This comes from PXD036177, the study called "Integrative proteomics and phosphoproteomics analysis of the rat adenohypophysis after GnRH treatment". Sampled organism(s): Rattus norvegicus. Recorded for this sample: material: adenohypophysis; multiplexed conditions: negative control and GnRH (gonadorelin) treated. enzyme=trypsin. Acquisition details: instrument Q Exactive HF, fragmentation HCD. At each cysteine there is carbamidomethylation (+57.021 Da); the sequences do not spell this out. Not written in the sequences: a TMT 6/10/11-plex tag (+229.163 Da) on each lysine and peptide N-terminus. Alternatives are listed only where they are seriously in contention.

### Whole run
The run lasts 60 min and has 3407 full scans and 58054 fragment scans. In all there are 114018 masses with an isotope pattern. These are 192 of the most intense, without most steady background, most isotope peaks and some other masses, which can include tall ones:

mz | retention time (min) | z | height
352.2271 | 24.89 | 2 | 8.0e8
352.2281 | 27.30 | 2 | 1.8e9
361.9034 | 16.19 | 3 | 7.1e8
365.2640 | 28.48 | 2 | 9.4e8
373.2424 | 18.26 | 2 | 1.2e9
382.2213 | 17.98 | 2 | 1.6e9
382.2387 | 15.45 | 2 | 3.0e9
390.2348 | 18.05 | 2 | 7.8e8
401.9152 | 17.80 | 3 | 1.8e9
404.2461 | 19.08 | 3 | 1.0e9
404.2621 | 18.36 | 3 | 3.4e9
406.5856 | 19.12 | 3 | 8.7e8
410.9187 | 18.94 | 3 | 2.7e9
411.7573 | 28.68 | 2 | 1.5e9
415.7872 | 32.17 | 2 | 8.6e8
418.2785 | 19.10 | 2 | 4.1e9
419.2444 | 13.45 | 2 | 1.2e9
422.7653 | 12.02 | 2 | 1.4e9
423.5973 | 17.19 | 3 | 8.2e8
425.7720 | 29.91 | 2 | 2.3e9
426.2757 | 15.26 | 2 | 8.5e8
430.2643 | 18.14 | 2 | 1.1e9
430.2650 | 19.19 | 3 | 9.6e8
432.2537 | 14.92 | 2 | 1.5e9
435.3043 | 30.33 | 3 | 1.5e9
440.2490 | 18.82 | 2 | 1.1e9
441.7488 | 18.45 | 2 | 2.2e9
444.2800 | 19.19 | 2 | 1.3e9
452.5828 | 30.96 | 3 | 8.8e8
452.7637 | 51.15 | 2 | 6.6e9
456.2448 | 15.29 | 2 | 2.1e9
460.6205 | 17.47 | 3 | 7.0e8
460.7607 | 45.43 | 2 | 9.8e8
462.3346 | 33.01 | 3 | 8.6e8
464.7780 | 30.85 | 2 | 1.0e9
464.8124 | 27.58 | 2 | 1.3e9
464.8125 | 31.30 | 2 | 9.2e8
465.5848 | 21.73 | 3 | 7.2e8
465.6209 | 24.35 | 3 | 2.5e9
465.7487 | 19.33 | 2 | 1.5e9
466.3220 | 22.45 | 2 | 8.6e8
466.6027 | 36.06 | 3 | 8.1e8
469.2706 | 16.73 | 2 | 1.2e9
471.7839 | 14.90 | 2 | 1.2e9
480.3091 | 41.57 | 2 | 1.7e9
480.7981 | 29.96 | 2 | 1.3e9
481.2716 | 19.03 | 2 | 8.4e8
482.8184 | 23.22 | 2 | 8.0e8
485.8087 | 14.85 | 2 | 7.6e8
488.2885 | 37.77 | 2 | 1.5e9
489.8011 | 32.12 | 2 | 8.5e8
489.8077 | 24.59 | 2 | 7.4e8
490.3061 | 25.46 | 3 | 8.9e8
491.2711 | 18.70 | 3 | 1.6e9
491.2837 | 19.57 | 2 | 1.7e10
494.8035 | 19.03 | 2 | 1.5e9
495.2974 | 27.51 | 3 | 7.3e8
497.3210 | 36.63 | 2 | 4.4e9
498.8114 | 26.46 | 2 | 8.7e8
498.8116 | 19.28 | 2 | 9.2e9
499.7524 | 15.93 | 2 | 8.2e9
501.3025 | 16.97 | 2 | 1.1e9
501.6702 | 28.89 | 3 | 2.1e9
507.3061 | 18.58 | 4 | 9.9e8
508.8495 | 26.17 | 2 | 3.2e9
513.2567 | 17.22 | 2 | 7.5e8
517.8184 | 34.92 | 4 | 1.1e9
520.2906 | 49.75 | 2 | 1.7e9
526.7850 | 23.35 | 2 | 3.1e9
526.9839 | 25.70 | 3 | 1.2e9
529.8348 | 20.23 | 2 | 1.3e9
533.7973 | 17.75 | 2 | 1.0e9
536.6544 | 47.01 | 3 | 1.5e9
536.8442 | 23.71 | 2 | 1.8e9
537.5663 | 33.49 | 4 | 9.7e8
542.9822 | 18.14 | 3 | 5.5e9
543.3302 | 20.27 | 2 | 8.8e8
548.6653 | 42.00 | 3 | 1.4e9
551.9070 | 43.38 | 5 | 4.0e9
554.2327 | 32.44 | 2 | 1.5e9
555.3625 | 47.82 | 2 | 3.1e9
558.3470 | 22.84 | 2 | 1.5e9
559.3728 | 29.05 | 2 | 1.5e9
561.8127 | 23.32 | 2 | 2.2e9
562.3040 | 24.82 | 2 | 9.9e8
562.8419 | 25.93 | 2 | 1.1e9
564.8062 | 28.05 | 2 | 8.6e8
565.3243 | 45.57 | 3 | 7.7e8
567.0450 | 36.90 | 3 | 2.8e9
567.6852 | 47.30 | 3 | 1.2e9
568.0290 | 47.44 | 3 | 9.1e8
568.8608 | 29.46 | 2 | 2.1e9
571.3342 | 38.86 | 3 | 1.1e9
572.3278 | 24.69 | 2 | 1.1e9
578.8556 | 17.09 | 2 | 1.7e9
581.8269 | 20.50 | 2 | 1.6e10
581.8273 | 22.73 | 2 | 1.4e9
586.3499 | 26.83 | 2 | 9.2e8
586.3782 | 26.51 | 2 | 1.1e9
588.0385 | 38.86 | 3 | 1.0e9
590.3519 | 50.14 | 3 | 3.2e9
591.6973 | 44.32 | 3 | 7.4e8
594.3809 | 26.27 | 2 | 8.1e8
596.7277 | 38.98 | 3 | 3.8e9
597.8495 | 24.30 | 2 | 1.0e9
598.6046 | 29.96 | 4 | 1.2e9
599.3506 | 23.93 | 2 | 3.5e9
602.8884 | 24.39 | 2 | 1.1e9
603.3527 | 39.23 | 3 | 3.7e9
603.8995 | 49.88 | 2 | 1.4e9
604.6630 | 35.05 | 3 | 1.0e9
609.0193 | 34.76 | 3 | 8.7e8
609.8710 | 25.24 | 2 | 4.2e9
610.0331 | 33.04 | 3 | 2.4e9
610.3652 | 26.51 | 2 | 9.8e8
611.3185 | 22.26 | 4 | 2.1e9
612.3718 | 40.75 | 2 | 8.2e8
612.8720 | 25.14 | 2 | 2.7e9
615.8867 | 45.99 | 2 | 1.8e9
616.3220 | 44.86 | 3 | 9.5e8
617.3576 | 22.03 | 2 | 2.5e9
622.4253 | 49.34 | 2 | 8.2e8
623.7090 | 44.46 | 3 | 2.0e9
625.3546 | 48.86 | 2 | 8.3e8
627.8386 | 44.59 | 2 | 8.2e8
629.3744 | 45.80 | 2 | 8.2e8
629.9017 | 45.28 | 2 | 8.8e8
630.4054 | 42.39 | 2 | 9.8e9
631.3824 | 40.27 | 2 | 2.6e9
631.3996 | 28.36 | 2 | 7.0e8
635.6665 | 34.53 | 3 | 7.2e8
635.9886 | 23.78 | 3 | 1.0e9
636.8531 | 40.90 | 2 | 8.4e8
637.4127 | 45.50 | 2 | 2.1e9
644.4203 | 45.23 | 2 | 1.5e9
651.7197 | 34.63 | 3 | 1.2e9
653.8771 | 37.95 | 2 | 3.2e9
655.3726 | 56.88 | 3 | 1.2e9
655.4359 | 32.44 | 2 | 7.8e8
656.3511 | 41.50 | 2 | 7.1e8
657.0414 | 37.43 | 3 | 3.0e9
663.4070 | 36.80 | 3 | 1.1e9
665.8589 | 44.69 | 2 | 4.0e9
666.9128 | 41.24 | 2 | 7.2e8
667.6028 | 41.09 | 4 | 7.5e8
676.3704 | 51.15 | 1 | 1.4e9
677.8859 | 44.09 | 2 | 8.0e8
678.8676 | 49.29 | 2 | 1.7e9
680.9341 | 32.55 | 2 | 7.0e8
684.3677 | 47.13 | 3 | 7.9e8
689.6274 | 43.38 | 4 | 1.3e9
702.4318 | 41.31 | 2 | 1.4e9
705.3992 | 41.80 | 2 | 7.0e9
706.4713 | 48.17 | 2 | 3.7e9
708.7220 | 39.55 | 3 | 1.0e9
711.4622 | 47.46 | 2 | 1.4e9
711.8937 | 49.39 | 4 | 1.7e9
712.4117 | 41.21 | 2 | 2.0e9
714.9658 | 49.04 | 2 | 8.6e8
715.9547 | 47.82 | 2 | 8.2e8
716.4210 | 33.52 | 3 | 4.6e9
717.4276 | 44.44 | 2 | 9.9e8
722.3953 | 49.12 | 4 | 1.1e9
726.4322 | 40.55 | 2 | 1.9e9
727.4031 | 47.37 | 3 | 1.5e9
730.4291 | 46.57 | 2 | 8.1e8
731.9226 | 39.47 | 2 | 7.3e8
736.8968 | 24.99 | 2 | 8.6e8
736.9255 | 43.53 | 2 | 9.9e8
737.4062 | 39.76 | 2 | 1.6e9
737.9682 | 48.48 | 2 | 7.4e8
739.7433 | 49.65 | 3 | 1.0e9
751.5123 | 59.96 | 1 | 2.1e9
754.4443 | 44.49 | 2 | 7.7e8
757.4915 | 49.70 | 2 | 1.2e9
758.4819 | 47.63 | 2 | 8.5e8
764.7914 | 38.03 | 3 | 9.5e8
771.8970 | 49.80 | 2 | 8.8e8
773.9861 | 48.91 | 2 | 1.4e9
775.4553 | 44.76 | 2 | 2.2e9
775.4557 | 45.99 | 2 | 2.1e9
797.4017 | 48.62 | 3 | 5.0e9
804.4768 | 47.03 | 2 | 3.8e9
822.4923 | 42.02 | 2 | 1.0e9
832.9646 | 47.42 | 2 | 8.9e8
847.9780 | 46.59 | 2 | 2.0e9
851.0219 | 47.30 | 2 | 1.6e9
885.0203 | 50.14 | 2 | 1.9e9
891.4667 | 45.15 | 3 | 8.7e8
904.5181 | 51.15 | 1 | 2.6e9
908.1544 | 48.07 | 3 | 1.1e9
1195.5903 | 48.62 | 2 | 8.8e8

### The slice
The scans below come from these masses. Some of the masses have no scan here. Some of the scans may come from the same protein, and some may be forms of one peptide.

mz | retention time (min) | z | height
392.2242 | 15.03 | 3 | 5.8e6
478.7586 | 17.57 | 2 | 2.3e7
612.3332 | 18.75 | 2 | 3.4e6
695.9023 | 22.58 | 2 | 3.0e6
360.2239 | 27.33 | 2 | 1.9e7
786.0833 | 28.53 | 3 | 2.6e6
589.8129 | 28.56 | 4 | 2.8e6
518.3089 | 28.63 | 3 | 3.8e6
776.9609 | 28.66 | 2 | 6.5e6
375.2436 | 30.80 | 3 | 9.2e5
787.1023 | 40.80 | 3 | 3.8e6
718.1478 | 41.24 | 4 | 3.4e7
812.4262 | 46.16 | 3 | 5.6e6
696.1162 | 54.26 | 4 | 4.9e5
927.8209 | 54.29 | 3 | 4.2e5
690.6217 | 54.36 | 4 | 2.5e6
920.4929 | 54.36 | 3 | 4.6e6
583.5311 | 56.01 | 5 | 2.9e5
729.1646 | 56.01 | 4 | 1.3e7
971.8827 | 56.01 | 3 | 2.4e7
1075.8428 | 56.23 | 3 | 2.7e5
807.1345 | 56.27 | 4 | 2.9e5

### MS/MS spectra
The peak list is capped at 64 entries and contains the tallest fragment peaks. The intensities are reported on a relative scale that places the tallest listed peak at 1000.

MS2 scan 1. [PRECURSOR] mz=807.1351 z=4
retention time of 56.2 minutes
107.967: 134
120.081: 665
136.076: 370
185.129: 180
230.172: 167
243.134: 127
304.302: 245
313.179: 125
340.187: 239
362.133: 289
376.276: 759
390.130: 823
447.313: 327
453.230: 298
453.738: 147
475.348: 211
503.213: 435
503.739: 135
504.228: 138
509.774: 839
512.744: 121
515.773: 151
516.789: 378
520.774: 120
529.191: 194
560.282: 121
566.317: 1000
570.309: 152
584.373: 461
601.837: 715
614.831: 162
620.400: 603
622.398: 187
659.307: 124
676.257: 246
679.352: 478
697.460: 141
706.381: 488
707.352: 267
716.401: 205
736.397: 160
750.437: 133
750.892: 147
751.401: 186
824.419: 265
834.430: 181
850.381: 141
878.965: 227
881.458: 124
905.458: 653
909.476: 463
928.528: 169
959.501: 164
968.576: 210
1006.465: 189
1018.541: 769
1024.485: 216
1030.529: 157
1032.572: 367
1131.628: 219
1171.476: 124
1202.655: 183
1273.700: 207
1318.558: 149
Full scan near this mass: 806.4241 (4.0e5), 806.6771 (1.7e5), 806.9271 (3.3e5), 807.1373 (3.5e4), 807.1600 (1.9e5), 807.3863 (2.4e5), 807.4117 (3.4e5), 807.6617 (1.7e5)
What each peak is: y8 at 850.38 | y11 +SSM[Oxidation] at 1171.48 | y12 +F at 1318.56 | b4 at 707.35 | b7 +TDT at 1024.49 | b7-18 at 1006.47 | immonium F at 120.08 | immonium Y at 136.08 | cleaved tag at 230.17
Likeliest peptide: YDQATDTILTVTENIFSSM[Oxidation]GDAGEM[Oxidation]VR - tentative

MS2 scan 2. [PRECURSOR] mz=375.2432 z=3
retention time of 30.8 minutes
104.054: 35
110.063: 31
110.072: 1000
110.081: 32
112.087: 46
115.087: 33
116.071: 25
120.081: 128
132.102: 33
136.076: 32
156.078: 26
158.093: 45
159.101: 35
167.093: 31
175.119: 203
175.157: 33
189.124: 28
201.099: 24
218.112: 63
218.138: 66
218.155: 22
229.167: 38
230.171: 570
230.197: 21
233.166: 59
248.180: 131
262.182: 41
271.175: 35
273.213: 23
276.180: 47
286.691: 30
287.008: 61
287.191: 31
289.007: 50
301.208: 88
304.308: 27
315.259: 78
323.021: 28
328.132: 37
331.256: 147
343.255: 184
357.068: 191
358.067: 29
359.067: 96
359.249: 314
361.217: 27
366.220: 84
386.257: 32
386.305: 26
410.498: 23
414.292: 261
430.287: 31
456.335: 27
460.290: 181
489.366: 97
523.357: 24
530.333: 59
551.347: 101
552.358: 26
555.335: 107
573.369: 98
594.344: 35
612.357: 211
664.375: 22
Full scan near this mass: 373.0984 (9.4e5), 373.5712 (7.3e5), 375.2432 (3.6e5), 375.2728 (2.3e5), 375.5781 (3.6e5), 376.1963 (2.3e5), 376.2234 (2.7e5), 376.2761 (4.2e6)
What each peak is: y1 +R at 175.12 | y4 +TAL at 460.29 | y5 +L at 573.37 | y5^2+ at 287.19 | b1 +A at 301.21 | b2 +L at 414.29 | b3 +H at 551.35 | b3^2+ at 276.18 | y1-17 at 158.09 | y2-17 at 271.18 | a1 at 273.21 | a3 at 523.36 | immonium H at 110.07 | immonium R-17 at 112.09 | cleaved tag at 230.17
Likeliest peptide: ALHLTALR - fairly confident

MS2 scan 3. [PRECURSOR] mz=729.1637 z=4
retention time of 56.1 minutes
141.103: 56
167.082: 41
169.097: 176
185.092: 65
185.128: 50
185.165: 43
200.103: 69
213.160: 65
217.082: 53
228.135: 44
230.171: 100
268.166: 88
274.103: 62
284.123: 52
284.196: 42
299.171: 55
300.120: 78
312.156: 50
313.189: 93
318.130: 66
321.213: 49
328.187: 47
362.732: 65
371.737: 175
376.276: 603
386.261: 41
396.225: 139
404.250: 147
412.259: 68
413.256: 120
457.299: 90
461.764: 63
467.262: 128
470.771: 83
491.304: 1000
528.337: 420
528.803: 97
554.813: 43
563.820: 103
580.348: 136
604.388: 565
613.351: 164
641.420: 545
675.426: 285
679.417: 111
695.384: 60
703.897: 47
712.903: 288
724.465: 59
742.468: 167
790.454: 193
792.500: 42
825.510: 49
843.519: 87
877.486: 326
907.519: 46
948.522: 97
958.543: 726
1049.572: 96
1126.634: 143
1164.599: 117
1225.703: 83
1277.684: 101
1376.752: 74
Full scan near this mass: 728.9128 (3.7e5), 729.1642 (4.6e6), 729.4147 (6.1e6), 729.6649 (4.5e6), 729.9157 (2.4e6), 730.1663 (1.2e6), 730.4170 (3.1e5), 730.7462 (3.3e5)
What each peak is: y1 +K at 376.28 | y2 +D at 491.30 | y3 +L at 604.39 | y4 +A at 675.43 | y5 +D at 790.45 | y6 +S at 877.49 | y7 +A at 948.52 | y8 +T at 1049.57 | y9 +D at 1164.60 | y10 +L at 1277.68 | y11 +V at 1376.75 | b2 +GV at 386.26 | b3 +A at 457.30 | b4 +A at 528.34 | b5 +L at 641.42 | b6 +T at 742.47 | b7 +T at 843.52 | b8 +D at 958.54 | b10 +PA at 1126.63 | b11 +V at 1225.70 | b7-18 at 825.51 | int PA-28 at 141.10 | int PA at 169.10 | int AL at 185.13 | int IV-28 at 185.17 | int QA at 200.10 | int IV at 213.16 | int TD at 217.08 | int VQ at 228.14 | int PAV at 268.17 | int ASD at 274.10 | int DPA at 284.12 | int AIV at 284.20 | int AVQ at 299.17 | int TTD-18 at 300.12 | int QAI at 313.19 | int TTD at 318.13 | int VLD at 328.19 | int PAVQ at 396.23 | int VQAI at 412.26 | int PAVQA at 467.26 | int PAVQAI at 580.35 | cleaved tag at 230.17
Likeliest peptide: GVAALTTDPAVQAIVLDTASDALDK - confident

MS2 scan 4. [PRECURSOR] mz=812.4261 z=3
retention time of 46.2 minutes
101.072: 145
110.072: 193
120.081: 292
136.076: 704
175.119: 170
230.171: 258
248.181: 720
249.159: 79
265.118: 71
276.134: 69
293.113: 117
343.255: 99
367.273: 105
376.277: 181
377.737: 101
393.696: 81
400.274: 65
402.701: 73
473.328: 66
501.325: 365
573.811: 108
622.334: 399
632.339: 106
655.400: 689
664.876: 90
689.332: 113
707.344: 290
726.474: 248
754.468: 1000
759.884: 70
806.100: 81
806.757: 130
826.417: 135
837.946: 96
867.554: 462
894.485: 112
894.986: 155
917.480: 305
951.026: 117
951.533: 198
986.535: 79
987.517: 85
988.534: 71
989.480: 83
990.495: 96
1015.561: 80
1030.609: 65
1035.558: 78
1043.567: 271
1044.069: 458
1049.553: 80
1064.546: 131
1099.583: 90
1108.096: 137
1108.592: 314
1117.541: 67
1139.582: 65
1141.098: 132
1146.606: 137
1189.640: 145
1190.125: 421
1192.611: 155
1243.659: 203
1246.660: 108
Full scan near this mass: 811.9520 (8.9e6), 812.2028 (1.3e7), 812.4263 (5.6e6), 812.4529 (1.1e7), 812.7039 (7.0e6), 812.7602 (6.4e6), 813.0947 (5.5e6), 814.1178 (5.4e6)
What each peak is: y1 +R at 175.12 | y8 at 1049.55 | y9 +P at 1146.61 | y9^2+ at 573.81 | y10 +P at 1243.66 | y10^2+ at 622.33 | b5 at 707.34 | b7 +PI at 917.48 | b8 +F at 1064.55 | b9 +Q at 1192.61 | b5-18 at 689.33 | precursor-17^3+ at 806.76 | immonium Q at 101.07 | immonium F at 120.08 | cleaved tag at 230.17
Likeliest peptide: SESSSPIFQPPPTEFFRPR - fairly confident

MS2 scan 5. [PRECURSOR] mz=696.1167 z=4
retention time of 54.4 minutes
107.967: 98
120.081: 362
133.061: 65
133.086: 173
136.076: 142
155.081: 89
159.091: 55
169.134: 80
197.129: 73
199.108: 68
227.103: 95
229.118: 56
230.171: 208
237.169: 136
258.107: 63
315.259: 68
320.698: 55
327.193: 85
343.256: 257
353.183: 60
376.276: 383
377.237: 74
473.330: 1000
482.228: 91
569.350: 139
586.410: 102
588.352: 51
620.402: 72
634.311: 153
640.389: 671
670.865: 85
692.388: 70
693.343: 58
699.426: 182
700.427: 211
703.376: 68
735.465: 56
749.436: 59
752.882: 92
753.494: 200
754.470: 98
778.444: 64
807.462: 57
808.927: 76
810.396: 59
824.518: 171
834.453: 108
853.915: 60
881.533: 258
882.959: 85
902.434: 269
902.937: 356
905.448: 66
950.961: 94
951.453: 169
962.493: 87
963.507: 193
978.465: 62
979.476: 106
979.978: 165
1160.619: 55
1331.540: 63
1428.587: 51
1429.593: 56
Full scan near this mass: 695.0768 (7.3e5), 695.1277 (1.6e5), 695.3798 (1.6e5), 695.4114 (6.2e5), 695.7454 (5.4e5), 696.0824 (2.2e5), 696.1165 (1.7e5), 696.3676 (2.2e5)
What each peak is: y1 +K at 376.28 | y2 +P at 473.33 | y2^2+ at 237.17 | y3 +D at 588.35 | y4 +D at 703.38 | y6 +SD at 905.45 | y12^2+ at 810.40 | y13^2+ +S at 853.92 | y14^2+ +P at 902.43 | y15^2+ +P at 950.96 | y16^2+ +G at 979.48 | b1 +I at 343.26 | b3 +PE at 569.35 | b4 +A at 640.39 | b6 +LA at 824.52 | b7 +G at 881.53 | b5-18 at 735.47 | a1 at 315.26 | int GP at 155.08 | int PE-28 at 199.11 | int PE at 227.10 | immonium F at 120.08 | cleaved tag at 230.17 | y14^2+ isotope at 902.94 | y16^2+ isotope at 979.98
Likeliest peptide: IPEALAGPPSDFGLFLSDDDPK with a sodium ion in place of a proton (+21.982 Da); the site is not settled - fairly confident

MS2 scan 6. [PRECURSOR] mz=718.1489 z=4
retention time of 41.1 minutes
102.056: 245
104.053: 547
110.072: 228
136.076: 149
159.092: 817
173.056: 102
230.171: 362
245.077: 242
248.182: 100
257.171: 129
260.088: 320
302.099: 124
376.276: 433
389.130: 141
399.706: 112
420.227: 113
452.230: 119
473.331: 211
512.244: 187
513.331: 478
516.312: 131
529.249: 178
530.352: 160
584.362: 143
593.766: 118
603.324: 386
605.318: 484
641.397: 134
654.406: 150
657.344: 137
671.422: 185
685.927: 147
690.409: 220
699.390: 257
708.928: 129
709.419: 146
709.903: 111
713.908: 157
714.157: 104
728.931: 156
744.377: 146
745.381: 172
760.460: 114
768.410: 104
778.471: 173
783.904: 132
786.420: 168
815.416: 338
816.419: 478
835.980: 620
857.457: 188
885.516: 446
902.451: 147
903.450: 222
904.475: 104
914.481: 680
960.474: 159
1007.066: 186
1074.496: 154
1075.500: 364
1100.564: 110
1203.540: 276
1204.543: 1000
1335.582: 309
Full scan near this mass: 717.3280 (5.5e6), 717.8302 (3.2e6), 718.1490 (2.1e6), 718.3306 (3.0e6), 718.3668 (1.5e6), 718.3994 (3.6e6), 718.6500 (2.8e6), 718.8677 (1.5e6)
What each peak is: y1 +K at 376.28 | y2^2+ +H at 257.17 | y3 +Q at 641.40 | y7^2+ at 671.42 | y8^2+ +D at 728.93 | y9^2+ +V at 778.47 | y10^2+ +D at 835.98 | y11^2+ +V at 885.52 | y13^2+ +GW at 1007.07 | b3 +SPV at 513.33 | b4 +A at 584.36 | b5 +D at 699.39 | b6 +S at 786.42 | b7 +A at 857.46 | b8 +G at 914.48 | b9 +W at 1100.56 | b6-18 at 768.41 | immonium E at 102.06 | immonium H at 110.07 | immonium W at 159.09 | cleaved tag at 230.17
Likeliest peptide: SPVADSAGWVDVDKETLQHK - confident

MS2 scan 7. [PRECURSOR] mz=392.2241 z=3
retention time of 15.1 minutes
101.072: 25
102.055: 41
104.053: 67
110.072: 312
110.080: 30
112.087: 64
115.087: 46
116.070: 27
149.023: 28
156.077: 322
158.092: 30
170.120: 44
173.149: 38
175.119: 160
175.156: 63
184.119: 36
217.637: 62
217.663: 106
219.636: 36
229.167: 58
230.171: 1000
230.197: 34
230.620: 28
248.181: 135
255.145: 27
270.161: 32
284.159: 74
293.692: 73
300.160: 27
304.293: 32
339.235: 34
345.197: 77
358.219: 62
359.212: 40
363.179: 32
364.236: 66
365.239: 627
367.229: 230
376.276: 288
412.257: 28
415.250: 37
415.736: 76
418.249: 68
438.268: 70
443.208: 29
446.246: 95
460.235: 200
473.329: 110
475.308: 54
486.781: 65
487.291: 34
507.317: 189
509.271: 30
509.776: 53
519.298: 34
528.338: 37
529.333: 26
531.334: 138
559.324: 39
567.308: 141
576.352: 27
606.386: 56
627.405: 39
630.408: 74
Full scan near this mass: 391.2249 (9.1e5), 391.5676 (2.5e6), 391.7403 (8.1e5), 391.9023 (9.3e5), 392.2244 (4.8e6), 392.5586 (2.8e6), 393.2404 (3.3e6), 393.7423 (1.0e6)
What each peak is: y1 +R at 175.12 | y3 +GM at 363.18 | y4 +P at 460.24 | y4^2+ at 230.62 | y7^2+ +TLR at 415.74 | b1 +D at 345.20 | b2 +T at 446.25 | b3 +L at 559.32 | b4^2+ +R at 358.22 | y1-17 at 158.09 | y4-17 at 443.21 | y5-17^2+ at 300.16 | a2 at 418.25 | a3 at 531.33 | immonium M at 104.05 | immonium R-17 at 112.09 | cleaved tag at 230.17
Likeliest peptide: DTLRPGMR - confident

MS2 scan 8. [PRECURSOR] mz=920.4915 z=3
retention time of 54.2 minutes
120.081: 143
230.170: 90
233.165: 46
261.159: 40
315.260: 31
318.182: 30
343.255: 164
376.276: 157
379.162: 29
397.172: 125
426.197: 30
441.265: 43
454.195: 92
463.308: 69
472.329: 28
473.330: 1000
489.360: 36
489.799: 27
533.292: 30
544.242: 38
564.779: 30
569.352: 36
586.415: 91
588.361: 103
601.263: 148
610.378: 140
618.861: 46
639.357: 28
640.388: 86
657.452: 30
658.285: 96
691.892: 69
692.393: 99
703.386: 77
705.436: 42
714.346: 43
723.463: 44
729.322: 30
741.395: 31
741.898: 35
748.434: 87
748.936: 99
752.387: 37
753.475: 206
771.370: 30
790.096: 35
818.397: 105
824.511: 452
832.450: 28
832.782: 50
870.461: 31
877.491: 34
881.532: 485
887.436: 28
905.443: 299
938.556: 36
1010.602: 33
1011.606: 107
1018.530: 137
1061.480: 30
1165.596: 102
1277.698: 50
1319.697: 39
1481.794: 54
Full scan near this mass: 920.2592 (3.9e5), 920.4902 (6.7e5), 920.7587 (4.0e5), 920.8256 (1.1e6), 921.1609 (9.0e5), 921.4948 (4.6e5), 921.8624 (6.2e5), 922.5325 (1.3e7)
Relative to scan 5, this peptide measures about 21.99 Da lighter. Shared peaks include that scan's b4, b6, b7, y1, y2, y3, y4 and y6.
What each peak is: y1 +K at 376.28 | y2 +P at 473.33 | y3 +D at 588.36 | y4 +D at 703.39 | y6 +SD at 905.44 | y7 +L at 1018.53 | y8 +F at 1165.60 | b1 +I at 343.26 | b3 +PE at 569.35 | b4 +A at 640.39 | b5 +L at 753.48 | b6 +A at 824.51 | b7 +G at 881.53 | b11 at 1277.70 | b13 +FG at 1481.79 | y6-18 at 887.44 | a1 at 315.26 | int LF-28 at 233.17 | int LF at 261.16 | int FGL at 318.18 | int PPSD at 397.17 | int PPSDF at 544.24 | int PPSDFG at 601.26 | immonium F at 120.08 | cleaved tag at 230.17
Likeliest peptide: IPEALAGPPSDFGLFLSDDDPK - confident

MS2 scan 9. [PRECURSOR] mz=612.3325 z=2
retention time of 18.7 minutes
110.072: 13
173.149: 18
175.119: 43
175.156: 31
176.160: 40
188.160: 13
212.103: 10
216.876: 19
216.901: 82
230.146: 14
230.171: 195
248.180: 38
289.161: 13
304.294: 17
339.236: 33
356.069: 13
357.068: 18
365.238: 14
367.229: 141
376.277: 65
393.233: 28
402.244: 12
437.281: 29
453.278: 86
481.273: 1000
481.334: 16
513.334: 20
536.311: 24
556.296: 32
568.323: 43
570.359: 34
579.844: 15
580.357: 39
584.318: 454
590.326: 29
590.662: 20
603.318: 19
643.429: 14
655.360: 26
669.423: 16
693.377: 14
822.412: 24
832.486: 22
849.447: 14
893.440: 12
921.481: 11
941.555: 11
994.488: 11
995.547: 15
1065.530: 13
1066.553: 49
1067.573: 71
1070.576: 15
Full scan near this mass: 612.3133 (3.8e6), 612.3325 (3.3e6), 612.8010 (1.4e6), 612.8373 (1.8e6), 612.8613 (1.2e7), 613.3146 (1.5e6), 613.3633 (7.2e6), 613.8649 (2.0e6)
What each peak is: y1 +R at 175.12 | y3 +VQ at 402.24 | y7 at 893.44 | b4 at 693.38 | b5 +E at 822.41 | b6 +V at 921.48 | precursor-18^2+ at 603.32 | cleaved tag at 230.17
Likeliest peptide: TFSQEVQR - leaning

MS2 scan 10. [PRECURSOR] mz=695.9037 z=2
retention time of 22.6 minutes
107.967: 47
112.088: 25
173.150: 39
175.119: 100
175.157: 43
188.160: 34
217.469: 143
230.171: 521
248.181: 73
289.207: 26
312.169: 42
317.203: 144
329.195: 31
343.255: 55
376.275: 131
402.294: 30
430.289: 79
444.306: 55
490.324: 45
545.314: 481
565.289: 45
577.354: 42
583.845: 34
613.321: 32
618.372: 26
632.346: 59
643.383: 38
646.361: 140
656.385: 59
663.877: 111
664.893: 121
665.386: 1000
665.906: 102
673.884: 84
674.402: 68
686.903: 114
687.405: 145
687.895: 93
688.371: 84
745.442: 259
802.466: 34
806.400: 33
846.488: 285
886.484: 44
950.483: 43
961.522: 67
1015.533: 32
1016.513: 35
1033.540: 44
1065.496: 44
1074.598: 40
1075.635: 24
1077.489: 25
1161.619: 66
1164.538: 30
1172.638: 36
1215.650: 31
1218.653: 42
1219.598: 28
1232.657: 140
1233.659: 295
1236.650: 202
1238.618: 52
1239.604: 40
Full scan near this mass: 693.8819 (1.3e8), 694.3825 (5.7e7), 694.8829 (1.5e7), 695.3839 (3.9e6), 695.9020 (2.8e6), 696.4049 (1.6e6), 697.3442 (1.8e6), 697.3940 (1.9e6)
What each peak is: y1 +K at 376.28 | y2 +N at 490.32 | y3 +S at 577.35 | y5 +PA at 745.44 | y6 +T at 846.49 | y7 +D at 961.52 | y8 +L at 1074.60 | b1 +S at 317.20 | b2 +L at 430.29 | b3 +D at 545.31 | b4 +T at 646.36 | b8 at 1015.53 | a1 at 289.21 | a2 at 402.29 | precursor-18^2+ at 686.90 | cleaved tag at 230.17 | precursor-18^2+ isotope at 687.41
Likeliest peptide: SLDTPASNK - confident

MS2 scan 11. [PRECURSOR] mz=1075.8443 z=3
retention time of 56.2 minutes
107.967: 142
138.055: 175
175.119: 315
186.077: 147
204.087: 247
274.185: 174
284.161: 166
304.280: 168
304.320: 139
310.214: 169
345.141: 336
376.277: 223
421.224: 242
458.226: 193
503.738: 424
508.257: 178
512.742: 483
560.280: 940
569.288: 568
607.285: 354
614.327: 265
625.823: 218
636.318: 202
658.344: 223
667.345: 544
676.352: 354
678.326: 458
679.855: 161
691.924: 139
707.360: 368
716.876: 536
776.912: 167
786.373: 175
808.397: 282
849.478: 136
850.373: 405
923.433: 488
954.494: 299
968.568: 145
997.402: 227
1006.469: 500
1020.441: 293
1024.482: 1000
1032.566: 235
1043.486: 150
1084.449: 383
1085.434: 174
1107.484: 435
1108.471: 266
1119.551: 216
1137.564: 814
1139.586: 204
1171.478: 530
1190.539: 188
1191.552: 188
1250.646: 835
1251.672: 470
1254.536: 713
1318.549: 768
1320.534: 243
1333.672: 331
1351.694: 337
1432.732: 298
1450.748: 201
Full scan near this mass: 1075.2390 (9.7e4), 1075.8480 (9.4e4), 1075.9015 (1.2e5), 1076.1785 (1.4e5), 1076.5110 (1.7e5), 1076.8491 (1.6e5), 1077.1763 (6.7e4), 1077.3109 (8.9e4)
What each peak is: y1 +R at 175.12 | y2 +V at 274.19 | y3 +M[Oxidation] at 421.22 | y5 +GE at 607.29 | y6 +A at 678.33 | y8 +GD at 850.37 | y9 +M[Oxidation] at 997.40 | y10 +S at 1084.45 | y11 +S at 1171.48 | y12 +F at 1318.55 | b2 +YD at 508.26 | b3 +Q at 636.32 | b4 +A at 707.36 | b5 +T at 808.40 | b6 +D at 923.43 | b7 +T at 1024.48 | b8 +I at 1137.56 | b9 +L at 1250.65 | b10 +T at 1351.69 | b11 +V at 1450.75 | y6-64 at 614.33 | y8-64 at 786.37 | y10-64 at 1020.44 | y12-64 at 1254.54 | b7-18 at 1006.47 | b8-18 at 1119.55 | b10-18 at 1333.67 | b11-18 at 1432.73 | int TEN at 345.14 | int TENI at 458.23
Likeliest peptide: YDQATDTILTVTENIFSSM[Oxidation]GDAGEM[Oxidation]VR - confident

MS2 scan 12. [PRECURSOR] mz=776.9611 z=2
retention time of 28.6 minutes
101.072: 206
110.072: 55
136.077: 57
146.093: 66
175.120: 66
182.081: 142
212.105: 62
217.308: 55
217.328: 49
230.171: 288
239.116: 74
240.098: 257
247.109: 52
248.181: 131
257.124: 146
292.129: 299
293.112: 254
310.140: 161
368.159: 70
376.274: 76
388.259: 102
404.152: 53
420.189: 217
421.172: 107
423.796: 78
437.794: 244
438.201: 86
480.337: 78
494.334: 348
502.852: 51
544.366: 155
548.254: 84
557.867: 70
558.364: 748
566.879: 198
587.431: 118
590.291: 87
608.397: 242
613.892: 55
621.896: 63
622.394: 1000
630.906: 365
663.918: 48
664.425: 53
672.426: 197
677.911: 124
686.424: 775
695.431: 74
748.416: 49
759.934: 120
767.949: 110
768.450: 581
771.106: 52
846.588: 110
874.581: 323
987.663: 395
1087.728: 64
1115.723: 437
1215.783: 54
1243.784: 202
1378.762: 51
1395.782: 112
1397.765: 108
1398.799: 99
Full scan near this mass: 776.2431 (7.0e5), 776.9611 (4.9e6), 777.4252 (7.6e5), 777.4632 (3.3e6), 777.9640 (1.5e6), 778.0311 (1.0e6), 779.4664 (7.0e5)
What each peak is: y1 +Y at 182.08 | y2 +Q at 310.14 | y3 +Q at 438.20 | b1 +K at 587.43 | b4 +STV at 874.58 | b4^2+ at 437.79 | b5 +L at 987.66 | b5^2+ at 494.33 | b6 +Q at 1115.72 | b6^2+ at 558.36 | b7 +Q at 1243.78 | b7^2+ at 622.39 | b8^2+ +Q at 686.42 | y2-18 at 292.13 | y2-17 at 293.11 | y3-18 at 420.19 | y3-17 at 421.17 | b8-17^2+ at 677.91 | a4 at 846.59 | a6 at 1087.73 | a7 at 1215.78 | precursor-18^2+ at 767.95 | precursor-17^2+ at 768.45 | int QQ at 257.12 | immonium Q at 101.07 | immonium Y at 136.08 | cleaved tag at 230.17
Likeliest peptide: KSTVLQQQY - confident

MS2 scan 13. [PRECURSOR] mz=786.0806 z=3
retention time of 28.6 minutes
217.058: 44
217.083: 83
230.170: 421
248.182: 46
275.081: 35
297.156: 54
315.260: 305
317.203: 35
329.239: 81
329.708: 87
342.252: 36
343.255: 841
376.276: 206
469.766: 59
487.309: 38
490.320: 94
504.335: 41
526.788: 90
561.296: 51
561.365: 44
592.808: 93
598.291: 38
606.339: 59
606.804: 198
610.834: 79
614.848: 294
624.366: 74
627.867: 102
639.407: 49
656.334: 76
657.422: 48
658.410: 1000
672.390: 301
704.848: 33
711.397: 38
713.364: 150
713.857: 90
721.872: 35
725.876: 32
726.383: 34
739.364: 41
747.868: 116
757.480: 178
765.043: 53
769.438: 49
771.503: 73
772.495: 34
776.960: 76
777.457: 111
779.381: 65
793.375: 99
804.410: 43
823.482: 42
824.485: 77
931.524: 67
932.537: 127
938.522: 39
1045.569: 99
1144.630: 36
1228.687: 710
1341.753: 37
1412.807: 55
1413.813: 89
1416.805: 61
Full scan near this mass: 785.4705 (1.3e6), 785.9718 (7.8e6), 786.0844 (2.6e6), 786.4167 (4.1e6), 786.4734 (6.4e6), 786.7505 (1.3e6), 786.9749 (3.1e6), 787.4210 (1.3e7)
What each peak is: y1 +K at 376.28 | y2 +Q at 504.34 | y4 +PG at 658.41 | y4^2+ at 329.71 | y6 +CL at 931.52 | y7 +N at 1045.57 | y8 +V at 1144.63 | b3 +AVS at 487.31 | b4 +H at 624.37 | b5 +S at 711.40 | b6 +L at 824.49 | b7 +N at 938.52 | b7^2+ at 469.77 | b8^2+ +N at 526.79 | b9^2+ +C at 606.80 | b10^2+ +V at 656.33 | b11^2+ +N at 713.36 | b12^2+ +C at 793.38 | b9-17^2+ at 598.29 | b11-17^2+ at 704.85 | cleaved tag at 230.17
Likeliest peptide: AVSHSLNNCVNCLPGQK - confident

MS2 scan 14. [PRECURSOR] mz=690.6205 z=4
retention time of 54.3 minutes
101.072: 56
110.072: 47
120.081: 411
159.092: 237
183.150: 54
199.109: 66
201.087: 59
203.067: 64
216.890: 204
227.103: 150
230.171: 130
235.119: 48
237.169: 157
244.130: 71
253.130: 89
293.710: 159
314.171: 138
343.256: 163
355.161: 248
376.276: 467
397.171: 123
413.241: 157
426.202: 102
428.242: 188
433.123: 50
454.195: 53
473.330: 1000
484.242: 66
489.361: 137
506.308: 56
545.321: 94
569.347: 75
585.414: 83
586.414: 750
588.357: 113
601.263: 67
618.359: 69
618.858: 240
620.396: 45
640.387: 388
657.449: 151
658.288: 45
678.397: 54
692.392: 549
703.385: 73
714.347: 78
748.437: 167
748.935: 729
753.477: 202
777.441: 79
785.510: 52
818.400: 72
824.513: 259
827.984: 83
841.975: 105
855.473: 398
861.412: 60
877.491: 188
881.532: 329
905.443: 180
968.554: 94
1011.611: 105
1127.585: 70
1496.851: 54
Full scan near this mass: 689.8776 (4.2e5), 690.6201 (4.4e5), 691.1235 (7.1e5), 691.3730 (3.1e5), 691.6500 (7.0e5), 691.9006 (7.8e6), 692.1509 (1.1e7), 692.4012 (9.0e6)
The same neutral mass as scan 8, in a different charge state and at about the same time. The peaks in common include scan 8's b5, b6, b7, y1, y2, y3, y4 and y6.
What each peak is: y1 +K at 376.28 | y2 +P at 473.33 | y2^2+ at 237.17 | y3 +D at 588.36 | y4 +D at 703.39 | y6 +SD at 905.44 | b1 +I at 343.26 | b3 +PE at 569.35 | b4 +A at 640.39 | b5 +L at 753.48 | b6 +A at 824.51 | b7 +G at 881.53 | int EAL at 314.17 | int PPSD at 397.17 | int SDDD at 433.12 | int PPSDFG at 601.26 | immonium F at 120.08 | cleaved tag at 230.17
Likeliest peptide: IPEALAGPPSDFGLFLSDDDPK - confident

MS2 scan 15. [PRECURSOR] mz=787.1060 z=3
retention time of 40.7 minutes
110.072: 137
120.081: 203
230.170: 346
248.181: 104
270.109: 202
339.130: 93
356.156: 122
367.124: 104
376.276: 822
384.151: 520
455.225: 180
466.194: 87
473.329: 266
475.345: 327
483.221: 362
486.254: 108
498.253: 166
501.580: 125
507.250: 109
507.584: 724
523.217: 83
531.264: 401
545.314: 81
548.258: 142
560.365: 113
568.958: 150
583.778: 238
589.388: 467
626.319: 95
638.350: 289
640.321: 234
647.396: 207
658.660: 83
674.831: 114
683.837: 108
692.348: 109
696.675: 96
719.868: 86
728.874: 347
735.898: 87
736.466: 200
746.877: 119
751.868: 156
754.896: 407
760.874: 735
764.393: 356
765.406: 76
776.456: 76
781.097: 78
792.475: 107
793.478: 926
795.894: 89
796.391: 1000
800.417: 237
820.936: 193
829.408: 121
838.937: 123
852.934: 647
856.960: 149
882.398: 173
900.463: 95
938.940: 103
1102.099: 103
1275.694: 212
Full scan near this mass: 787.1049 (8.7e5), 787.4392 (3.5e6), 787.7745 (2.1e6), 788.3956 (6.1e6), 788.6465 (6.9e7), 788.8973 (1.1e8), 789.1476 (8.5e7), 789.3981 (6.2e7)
What each peak is: y1 +K at 376.28 | y2 +P at 473.33 | y3 +S at 560.37 | y4 +S at 647.40 | b11^2+ at 735.90 | b12^2+ +E at 800.42 | b13^2+ +L at 856.96 | precursor-18^3+ at 781.10 | cleaved tag at 230.17
Likeliest peptide: SERPPTVLMTEELSSPK - fairly confident

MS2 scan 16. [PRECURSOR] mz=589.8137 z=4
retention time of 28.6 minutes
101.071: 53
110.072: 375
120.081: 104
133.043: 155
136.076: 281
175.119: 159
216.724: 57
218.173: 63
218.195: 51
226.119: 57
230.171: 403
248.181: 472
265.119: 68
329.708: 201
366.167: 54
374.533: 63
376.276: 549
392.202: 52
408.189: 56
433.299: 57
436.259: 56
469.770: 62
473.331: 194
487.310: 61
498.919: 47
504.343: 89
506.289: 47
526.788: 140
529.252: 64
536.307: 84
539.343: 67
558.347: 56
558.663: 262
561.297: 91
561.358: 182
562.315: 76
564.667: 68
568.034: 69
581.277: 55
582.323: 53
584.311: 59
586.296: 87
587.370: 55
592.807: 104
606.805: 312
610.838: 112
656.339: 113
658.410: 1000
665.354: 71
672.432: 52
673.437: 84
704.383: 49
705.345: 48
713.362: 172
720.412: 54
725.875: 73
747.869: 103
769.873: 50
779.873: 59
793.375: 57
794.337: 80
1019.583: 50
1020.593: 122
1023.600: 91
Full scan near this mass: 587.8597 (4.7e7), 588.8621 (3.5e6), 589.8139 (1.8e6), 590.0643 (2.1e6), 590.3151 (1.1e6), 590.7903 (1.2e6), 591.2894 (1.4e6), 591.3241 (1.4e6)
Same neutral mass as scan 13, in a different charge state and at about the same time. The peaks in common include scan 13's b9^2+, b10^2+, b11^2+, b12^2+, y1, y2, y4 and y4^2+.
What each peak is: y1 +K at 376.28 | y2 +Q at 504.34 | y3 +G at 561.36 | y4 +P at 658.41 | y4^2+ at 329.71 | b3 +AVS at 487.31 | b7^2+ at 469.77 | b8^2+ +N at 526.79 | b9^2+ +C at 606.81 | b10^2+ +V at 656.34 | b11^2+ +N at 713.36 | b12^2+ +C at 793.38 | immonium Q at 101.07 | immonium H at 110.07 | immonium C(cam) at 133.04 | cleaved tag at 230.17
Likeliest peptide: AVSHSLNNCVNCLPGQK - confident

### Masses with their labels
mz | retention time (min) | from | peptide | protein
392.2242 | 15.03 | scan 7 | DTLRPGMR | Cul7
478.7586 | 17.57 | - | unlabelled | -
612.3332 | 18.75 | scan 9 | TFSQEVQR (uncertain) | Carmil1, if the peptide is right
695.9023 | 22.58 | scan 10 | SLDTPASNK | Cul7
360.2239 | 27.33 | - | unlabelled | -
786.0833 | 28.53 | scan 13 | AVSHSLNNCVNCLPGQK | a variant or close relative of Tln1
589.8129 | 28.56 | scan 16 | AVSHSLNNCVNCLPGQK | a variant or close relative of Tln1
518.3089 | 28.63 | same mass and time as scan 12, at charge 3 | KSTVLQQQY | Tln1
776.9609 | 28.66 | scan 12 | KSTVLQQQY | Tln1
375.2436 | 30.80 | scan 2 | ALHLTALR | Cul7
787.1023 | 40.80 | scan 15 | SERPPTVLMTEELSSPK | Carmil1
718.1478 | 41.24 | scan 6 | SPVADSAGWVDVDKETLQHK | Sqor
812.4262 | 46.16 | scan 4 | SESSSPIFQPPPTEFFRPR | Cul7
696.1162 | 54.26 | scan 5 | IPEALAGPPSDFGLFLSDDDPK, carrying a sodium ion in place of a proton (+21.982 Da) at an undetermined site | Tln1
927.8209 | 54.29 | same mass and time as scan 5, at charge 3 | IPEALAGPPSDFGLFLSDDDPK plus a sodium ion in place of a proton (+21.982 Da), site not determined | Tln1
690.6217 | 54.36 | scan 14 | IPEALAGPPSDFGLFLSDDDPK | Tln1
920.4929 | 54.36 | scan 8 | IPEALAGPPSDFGLFLSDDDPK | Tln1
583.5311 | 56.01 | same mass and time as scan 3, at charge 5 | GVAALTTDPAVQAIVLDTASDALDK | Tln1
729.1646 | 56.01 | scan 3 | GVAALTTDPAVQAIVLDTASDALDK | Tln1
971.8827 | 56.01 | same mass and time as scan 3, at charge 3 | GVAALTTDPAVQAIVLDTASDALDK | Tln1
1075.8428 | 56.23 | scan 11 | YDQATDTILTVTENIFSSM[Oxidation]GDAGEM[Oxidation]VR | Tln1
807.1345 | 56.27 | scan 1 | YDQATDTILTVTENIFSSM[Oxidation]GDAGEM[Oxidation]VR (uncertain) | Tln1, if the peptide is right

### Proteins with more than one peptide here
- Scans 2, 4, 7 and 10: 4 peptides of Cullin-7 (Cul7, D3ZEF4). These scans cover residues 317-335, 363-370 and 649-665 of its 1692 residues.
- Scans 3, 5, 8, 11, 12, 13, 14 and 16: 5 peptides of Talin 1 (Tln1, G3V852) or of its close relatives. Scan 1 may belong here too.